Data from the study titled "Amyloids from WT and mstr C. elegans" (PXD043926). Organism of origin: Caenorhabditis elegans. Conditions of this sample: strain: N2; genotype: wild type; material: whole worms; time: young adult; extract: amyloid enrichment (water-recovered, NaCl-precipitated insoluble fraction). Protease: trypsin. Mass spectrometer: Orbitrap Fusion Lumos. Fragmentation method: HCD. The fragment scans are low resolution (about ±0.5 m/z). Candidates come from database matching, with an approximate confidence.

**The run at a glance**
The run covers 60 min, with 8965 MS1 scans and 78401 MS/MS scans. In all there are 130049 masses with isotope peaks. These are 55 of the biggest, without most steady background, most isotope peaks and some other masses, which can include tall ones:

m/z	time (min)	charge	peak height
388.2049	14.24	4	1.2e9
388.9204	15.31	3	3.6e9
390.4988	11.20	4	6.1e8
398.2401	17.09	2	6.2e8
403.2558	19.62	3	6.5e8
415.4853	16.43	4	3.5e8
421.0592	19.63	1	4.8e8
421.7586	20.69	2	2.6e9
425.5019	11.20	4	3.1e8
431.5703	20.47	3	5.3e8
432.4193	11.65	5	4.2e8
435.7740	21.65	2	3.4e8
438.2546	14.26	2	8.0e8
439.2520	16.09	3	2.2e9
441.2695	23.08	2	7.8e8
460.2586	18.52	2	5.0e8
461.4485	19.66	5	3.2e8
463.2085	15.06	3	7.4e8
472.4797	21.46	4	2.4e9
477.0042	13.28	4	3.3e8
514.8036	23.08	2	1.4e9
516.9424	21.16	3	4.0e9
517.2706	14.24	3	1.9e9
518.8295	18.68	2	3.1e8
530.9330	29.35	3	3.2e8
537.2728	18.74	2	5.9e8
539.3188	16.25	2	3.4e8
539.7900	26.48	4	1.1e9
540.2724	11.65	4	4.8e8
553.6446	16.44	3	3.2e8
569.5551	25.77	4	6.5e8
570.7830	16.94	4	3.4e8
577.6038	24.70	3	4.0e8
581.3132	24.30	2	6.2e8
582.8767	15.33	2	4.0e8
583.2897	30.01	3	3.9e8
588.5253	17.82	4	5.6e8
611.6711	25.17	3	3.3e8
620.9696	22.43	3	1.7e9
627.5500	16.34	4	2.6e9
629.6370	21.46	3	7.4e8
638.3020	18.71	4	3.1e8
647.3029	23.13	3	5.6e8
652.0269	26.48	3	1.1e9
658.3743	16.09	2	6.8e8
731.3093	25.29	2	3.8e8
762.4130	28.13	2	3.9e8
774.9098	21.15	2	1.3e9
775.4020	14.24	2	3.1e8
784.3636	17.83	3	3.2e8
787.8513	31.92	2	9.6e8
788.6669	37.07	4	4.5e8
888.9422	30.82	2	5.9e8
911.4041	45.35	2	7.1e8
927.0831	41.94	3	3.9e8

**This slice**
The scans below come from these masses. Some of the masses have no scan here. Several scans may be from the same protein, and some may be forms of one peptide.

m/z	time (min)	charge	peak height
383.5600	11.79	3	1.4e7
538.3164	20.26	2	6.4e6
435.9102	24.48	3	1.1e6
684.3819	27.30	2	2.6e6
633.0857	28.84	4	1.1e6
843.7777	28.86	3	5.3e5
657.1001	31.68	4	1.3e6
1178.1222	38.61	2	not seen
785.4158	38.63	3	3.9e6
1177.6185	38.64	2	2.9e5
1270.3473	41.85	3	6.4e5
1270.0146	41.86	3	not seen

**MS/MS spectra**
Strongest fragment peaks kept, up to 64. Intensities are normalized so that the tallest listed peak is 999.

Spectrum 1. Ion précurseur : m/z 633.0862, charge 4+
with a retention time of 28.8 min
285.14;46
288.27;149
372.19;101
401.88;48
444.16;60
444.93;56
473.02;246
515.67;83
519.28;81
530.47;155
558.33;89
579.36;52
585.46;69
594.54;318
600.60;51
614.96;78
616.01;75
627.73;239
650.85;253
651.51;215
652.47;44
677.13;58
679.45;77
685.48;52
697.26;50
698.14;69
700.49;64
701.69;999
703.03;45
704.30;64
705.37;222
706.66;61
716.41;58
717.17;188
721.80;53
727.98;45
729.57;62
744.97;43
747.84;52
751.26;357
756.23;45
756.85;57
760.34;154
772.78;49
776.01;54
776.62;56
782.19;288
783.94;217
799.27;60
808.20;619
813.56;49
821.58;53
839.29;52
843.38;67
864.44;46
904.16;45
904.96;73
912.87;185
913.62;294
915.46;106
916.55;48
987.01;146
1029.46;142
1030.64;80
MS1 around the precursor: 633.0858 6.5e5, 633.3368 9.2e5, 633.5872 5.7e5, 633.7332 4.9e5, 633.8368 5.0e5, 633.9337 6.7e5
Marked peaks:
| m/z | ion |
|---|---|
| 701.69 | y12 2+ |
| 808.20 | y14 2+ |
| 751.26 | y13 2+ |
| 594.54 | y10 2+ |
| 650.85 | y11 2+ |
| 473.02 | y8 2+ |
| 705.37 | b6 |
| 912.87 | y16 2+ |
| 530.47 | y9 2+ |
| 288.27 | y2 |
| 987.01 | y17 2+ |
| 1029.46 | b9 |
| 915.46 | b8 |
| 558.33 | b5 |
| 1030.64 | b9 isotope |
| 916.55 | b8 isotope |
Interpretation: SVYAHFPINVTLQDGNRTVEIR (99%)
Source protein: Large ribosomal subunit protein uL6 (rpl-9, Q95Y90)

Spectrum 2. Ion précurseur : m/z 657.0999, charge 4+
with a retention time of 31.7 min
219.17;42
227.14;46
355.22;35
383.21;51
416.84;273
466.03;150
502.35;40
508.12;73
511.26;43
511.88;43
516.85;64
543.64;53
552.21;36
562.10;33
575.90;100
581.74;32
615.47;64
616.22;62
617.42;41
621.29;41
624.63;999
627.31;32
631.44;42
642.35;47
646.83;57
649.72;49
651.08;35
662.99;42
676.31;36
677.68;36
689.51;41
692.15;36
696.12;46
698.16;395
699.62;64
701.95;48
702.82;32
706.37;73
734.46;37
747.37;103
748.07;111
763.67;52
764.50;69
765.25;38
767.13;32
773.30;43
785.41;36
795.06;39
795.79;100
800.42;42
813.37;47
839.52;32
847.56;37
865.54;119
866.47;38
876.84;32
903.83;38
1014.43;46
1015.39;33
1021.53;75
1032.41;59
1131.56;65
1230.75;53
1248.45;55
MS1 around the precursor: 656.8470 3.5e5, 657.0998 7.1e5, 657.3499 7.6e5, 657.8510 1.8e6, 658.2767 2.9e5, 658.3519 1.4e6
Marked peaks:
| m/z | ion |
|---|---|
| 624.63 | y11 2+ |
| 698.16 | y12 2+ |
| 416.84 | y11 3+ |
| 466.03 | y12 3+ or b8 2+ |
| 865.54 | y7 |
| 747.37 | y13 2+ or y6-NH3 |
| 575.90 | y10 2+ |
| 1021.53 | y9 |
| 764.50 | y6 |
| 1131.56 | b10 |
| 1032.41 | b9 |
| 1230.75 | b11 |
| 866.47 | y7 isotope |
| 355.22 | b3-H2O |
Interpretation: MKLIESNDTVVFPEGVTFTVKNR selected as M+1 (99%)
Source protein: Large ribosomal subunit protein uL6 (rpl-9, Q95Y90)

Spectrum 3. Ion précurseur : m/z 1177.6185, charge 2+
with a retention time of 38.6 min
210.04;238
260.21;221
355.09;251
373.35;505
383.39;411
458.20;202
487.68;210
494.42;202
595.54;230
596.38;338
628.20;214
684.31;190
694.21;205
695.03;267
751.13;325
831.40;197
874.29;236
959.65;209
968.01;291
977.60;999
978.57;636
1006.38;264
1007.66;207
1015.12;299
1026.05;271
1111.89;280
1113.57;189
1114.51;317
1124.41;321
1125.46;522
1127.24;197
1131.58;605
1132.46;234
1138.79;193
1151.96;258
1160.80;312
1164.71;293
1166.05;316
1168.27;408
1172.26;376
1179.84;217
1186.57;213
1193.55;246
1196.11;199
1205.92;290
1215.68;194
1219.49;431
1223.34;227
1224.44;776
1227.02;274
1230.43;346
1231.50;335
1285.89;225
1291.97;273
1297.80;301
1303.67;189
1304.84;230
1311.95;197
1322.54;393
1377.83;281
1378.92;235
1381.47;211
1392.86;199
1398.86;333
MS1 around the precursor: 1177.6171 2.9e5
Marked peaks:
| m/z | ion |
|---|---|
| 977.60 | y9 |
| 978.57 | y9 isotope |
| 1131.58 | b10 |
| 1168.27 | precursor-H2O 2+ |
| 1322.54 | y12 |
| 1230.43 | b11 |
| 1231.50 | b11 isotope |
| 751.13 | y7 |
| 1124.41 | y10 |
| 1015.12 | b9-NH3 |
| 1111.89 | y20 2+ |
| 355.09 | b3-H2O |
| 1132.46 | b10 isotope |
| 1223.34 | y11 |
| 260.21 | b2 |
| 694.21 | y6 |
| 458.20 | a4 |
| 684.31 | b6-H2O |
Interpretation: MKLIESNDTVVFPEGVTFTVK (99%)
Source protein: Large ribosomal subunit protein uL6 (rpl-9, Q95Y90)

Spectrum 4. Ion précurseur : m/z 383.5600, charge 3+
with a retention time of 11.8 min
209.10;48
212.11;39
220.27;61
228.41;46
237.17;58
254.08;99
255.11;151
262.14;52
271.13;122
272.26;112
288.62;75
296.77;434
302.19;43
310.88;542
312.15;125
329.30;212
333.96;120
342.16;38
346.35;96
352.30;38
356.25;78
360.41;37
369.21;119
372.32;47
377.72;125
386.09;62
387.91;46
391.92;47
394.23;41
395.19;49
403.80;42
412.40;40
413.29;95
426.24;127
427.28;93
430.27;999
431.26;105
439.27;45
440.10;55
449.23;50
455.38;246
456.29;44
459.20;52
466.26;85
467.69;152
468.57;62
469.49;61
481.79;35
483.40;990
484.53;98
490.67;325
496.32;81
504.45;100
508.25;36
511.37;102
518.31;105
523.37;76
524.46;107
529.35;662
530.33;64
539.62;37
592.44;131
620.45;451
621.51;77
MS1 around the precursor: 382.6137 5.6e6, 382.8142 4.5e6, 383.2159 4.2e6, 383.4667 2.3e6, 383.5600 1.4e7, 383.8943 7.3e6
Marked peaks:
| m/z | ion |
|---|---|
| 430.27 | y4 |
| 483.40 | b4 |
| 529.35 | y5 |
| 310.88 | b5 2+ |
| 620.45 | b5 |
| 455.38 | a4 |
| 329.30 | y3 |
| 377.72 | precursor-H2O 3+ |
| 271.13 | b2 |
| 333.96 | y6 2+ |
| 272.26 | y2 |
| 431.26 | y4 isotope |
| 484.53 | b4 isotope |
| 413.29 | y4-NH3 |
| 621.51 | b5 isotope |
| 530.33 | y5 isotope |
Interpretation: NRIVHVTGPR (99%)
Source protein: Large ribosomal subunit protein uL6 (rpl-9, Q95Y90)

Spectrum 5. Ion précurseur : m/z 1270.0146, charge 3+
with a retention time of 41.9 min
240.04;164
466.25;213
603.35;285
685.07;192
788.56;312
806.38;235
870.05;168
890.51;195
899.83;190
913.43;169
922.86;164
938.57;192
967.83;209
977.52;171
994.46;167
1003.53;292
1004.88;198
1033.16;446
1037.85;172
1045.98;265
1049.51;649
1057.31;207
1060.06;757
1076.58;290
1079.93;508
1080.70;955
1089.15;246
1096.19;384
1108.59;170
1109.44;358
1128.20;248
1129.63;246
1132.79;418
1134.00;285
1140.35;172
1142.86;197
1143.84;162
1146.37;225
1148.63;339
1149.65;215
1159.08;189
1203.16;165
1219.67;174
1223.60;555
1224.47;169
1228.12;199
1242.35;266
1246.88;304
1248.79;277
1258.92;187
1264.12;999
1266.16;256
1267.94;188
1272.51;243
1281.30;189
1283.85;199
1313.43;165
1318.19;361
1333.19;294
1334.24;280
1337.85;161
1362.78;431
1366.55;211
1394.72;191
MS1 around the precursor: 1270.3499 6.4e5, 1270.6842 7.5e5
Marked peaks:
| m/z | ion |
|---|---|
| 1264.12 | precursor-H2O 3+ |
| 1060.06 | b20 2+ |
| 1223.60 | b23 2+ |
| 1362.78 | y13 |
| 1246.88 | b12 |
| 1003.53 | b19 2+ |
| 1076.58 | y10 |
| 603.35 | y6 |
| 466.25 | b4 |
| 977.52 | y9 |
Interpretation: RVPLPEGVIATISTAQKDEIVVEGNDVQFVSQAAAR (90%)
Source protein: Large ribosomal subunit protein uL6 (rpl-9, Q95Y90)

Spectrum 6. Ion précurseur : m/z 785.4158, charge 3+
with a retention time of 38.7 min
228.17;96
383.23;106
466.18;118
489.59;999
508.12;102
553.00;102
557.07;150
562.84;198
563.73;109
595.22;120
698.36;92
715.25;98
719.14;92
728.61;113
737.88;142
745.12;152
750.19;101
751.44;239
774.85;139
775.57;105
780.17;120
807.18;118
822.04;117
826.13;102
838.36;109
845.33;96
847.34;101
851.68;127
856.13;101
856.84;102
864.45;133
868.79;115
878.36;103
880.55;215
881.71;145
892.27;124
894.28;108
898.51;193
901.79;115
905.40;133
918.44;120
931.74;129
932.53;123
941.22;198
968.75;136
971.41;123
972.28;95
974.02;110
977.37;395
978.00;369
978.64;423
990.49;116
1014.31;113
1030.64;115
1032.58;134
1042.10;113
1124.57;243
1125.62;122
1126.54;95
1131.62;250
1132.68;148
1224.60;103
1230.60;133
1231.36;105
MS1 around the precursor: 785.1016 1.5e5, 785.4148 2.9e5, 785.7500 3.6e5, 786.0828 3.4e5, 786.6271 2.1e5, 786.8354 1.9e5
Same neutral mass as scan 3, in a different charge state and at about the same time. Recurring here: scan 3's b10, b11, y7, y9 and y10.
Marked peaks:
| m/z | ion |
|---|---|
| 489.59 | y9 2+ |
| 977.37 | y9 |
| 1131.62 | b10 |
| 1124.57 | y10 |
| 751.44 | y7 |
| 880.55 | y8 |
| 562.84 | y10 2+ |
| 1132.68 | b10 isotope |
| 881.71 | y8 isotope |
| 737.88 | b13 2+ |
| 1032.58 | b9 |
| 1230.60 | b11 |
| 1125.62 | y10 isotope |
| 595.22 | y5 |
| 228.17 | y2-H2O |
Interpretation: MKLIESNDTVVFPEGVTFTVK (90%)
Source protein: Large ribosomal subunit protein uL6 (rpl-9, Q95Y90)

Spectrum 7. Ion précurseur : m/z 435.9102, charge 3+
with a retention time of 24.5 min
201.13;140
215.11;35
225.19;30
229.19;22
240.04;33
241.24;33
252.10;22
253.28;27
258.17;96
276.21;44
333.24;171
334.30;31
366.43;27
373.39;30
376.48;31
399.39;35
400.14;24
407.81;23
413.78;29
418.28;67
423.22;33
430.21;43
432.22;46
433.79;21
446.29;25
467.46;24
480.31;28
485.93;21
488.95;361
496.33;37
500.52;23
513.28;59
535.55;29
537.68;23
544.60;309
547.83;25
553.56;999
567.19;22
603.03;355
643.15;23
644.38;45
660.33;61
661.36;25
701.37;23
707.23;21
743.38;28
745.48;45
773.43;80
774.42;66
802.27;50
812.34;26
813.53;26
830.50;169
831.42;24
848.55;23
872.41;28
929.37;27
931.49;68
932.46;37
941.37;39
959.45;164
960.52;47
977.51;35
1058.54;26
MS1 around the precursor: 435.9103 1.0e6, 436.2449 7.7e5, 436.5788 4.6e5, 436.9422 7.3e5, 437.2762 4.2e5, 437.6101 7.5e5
Marked peaks:
| m/z | ion |
|---|---|
| 553.56 | y9 2+ |
| 488.95 | y8 2+ |
| 603.03 | y10 2+ |
| 544.60 | y9-H2O 2+ |
| 333.24 | y3 |
| 959.45 | y8-NH3 |
| 201.13 | b2 |
| 258.17 | y2-H2O |
| 960.52 | y8-NH3 isotope |
| 276.21 | y2 |
| 446.29 | y4 |
Interpretation: TVEIRNFLGEK (99%)
Source protein: Large ribosomal subunit protein uL6 (rpl-9, Q95Y90)

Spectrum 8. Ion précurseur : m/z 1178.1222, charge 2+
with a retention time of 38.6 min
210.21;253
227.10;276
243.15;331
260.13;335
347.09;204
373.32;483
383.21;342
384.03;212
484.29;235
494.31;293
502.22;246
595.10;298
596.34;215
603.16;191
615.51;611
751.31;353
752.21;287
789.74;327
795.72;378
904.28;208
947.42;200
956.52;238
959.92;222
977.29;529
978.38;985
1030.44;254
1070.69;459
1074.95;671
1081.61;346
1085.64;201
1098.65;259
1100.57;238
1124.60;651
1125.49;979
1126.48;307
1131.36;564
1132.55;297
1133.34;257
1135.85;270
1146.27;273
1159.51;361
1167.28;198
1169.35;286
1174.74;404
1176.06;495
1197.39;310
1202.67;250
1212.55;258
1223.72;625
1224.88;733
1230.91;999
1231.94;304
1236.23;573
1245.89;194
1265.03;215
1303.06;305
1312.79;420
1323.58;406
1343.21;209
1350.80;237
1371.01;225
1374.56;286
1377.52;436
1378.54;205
Marked peaks:
| m/z | ion |
|---|---|
| 1124.60 | y10 |
| 1223.72 | y11 |
| 615.51 | b5 |
| 977.29 | y9 |
| 373.32 | b3 |
| 1377.52 | b12 |
| 751.31 | y7 |
| 260.13 | b2 |
| 243.15 | b2-NH3 |
| 595.10 | y5 |
| 494.31 | y4 |
| 1212.55 | b11-H2O |
| 1202.67 | a11 |
| 1378.54 | b12 isotope |
| 347.09 | y3 |
Interpretation: MKLIESNDTVVFPEGVTFTVK selected as M+1 (98%)
Source protein: Large ribosomal subunit protein uL6 (rpl-9, Q95Y90)

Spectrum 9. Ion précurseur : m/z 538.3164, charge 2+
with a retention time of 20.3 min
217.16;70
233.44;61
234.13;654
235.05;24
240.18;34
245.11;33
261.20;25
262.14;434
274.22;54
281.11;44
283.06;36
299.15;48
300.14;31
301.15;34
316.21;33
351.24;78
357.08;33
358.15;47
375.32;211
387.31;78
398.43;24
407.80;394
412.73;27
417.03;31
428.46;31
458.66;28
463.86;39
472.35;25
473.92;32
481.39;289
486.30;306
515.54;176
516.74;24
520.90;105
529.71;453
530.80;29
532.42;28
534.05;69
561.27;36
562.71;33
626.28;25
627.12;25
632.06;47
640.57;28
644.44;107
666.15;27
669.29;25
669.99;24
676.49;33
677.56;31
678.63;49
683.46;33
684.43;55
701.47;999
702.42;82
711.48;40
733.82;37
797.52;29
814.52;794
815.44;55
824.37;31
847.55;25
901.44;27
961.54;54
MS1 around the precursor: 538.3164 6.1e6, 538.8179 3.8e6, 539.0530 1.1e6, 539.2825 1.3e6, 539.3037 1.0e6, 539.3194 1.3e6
Marked peaks:
| m/z | ion |
|---|---|
| 701.47 | y6 |
| 814.52 | y7 |
| 234.13 | a2 |
| 529.71 | precursor-H2O 2+ |
| 262.14 | b2 |
| 407.80 | y7 2+ |
| 481.39 | y8 2+ |
| 375.32 | b3 |
| 515.54 | y4 |
| 644.44 | y5 |
| 702.42 | y6 isotope |
| 387.31 | y3 |
| 815.44 | y7 isotope |
| 684.43 | y6-NH3 |
| 274.22 | y2 |
| 961.54 | y8 |
| 358.15 | b3-NH3 |
| 561.27 | b5 |
| 683.46 | y6-H2O |
| 245.11 | b2-NH3 |
| 797.52 | y7-NH3 |
Interpretation: NFLGEKIVR (99%)
Source protein: Large ribosomal subunit protein uL6 (rpl-9, Q95Y90)

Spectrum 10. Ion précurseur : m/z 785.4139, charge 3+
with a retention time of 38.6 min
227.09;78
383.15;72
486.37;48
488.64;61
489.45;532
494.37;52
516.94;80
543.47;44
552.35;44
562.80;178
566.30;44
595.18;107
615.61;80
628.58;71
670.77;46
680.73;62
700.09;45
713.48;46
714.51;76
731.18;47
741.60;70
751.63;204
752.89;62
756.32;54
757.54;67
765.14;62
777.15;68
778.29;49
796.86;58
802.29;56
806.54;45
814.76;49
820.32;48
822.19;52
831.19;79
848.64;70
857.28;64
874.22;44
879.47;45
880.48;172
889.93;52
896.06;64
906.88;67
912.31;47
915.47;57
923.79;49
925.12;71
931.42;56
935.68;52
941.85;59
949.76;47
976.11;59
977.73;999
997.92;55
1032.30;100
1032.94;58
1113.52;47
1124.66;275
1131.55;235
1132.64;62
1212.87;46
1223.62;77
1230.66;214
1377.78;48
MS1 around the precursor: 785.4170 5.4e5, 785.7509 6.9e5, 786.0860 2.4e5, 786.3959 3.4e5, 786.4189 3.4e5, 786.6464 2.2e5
Same neutral mass as scan 3, in a different charge state and at about the same time. Shared peaks include scan 3's b10, b11, y7, y9, y10 and y11.
Marked peaks:
| m/z | ion |
|---|---|
| 977.73 | y9 |
| 489.45 | y9 2+ |
| 1124.66 | y10 |
| 1131.55 | b10 |
| 1230.66 | b11 |
| 751.63 | y7 |
| 562.80 | y10 2+ |
| 880.48 | y8 |
| 595.18 | y5 |
| 1032.30 | b9 |
| 516.94 | b9 2+ |
| 615.61 | b11 2+ or b5 |
| 1223.62 | y11 |
| 1132.64 | b10 isotope |
| 931.42 | b8 |
| 494.37 | y4 |
| 1377.78 | b12 |
| 486.37 | b4 |
| 1113.52 | b10-H2O |
| 566.30 | b10 2+ |
Interpretation: MKLIESNDTVVFPEGVTFTVK (99%)
Source protein: Large ribosomal subunit protein uL6 (rpl-9, Q95Y90)

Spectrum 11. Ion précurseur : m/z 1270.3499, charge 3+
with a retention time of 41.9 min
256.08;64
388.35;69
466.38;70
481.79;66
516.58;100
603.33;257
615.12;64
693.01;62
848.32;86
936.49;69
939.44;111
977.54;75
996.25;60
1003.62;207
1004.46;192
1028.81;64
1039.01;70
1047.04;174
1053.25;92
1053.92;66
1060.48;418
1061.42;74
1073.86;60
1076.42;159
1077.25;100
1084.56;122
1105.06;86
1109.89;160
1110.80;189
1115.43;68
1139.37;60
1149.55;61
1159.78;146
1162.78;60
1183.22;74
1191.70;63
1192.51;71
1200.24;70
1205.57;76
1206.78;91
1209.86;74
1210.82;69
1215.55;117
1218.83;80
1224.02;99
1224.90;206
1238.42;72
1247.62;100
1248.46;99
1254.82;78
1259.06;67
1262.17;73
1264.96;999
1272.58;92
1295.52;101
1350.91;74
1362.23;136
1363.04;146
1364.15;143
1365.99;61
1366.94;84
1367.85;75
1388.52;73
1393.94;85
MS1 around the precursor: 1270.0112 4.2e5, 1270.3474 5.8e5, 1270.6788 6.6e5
Marked peaks:
| m/z | ion |
|---|---|
| 1060.48 | b20 2+ |
| 603.33 | y6 |
| 1003.62 | b19 2+ |
| 1109.89 | b21 2+ |
| 1076.42 | y10 |
| 939.44 | b18 2+ |
| 1077.25 | y10 isotope |
| 1224.02 | b23 2+ |
| 848.32 | b8 |
| 1366.94 | b26 2+ |
| 1218.83 | a12 |
| 977.54 | y9 |
| 1238.42 | y23 2+ |
| 466.38 | b4 |
| 388.35 | y4 |
| 256.08 | b2 |
| 1191.70 | y11 |
Interpretation: RVPLPEGVIATISTAQKDEIVVEGNDVQFVSQAAAR selected as M+1 (90%)
Source protein: Large ribosomal subunit protein uL6 (rpl-9, Q95Y90)

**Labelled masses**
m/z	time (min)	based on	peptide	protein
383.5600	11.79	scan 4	NRIVHVTGPR	rpl-9
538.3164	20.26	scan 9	NFLGEKIVR	rpl-9
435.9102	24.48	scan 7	TVEIRNFLGEK	rpl-9
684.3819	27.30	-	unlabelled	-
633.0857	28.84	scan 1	SVYAHFPINVTLQDGNRTVEIR	rpl-9
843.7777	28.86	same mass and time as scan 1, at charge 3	SVYAHFPINVTLQDGNRTVEIR	rpl-9
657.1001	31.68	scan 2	MKLIESNDTVVFPEGVTFTVKNR selected as M+1	rpl-9
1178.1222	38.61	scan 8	MKLIESNDTVVFPEGVTFTVK selected as M+1	rpl-9
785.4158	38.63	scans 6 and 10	MKLIESNDTVVFPEGVTFTVK	rpl-9
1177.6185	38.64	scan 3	MKLIESNDTVVFPEGVTFTVK	rpl-9
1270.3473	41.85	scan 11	RVPLPEGVIATISTAQKDEIVVEGNDVQFVSQAAAR selected as M+1	rpl-9
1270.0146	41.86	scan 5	RVPLPEGVIATISTAQKDEIVVEGNDVQFVSQAAAR	rpl-9

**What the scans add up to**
- Scans 1, 2, 3, 4, 5, 6, 7, 8, 9, 10 and 11: 7 peptides of Large ribosomal subunit protein uL6 (rpl-9, Q95Y90). These scans cover residues 1-31 and 92-158 of its 189 residues.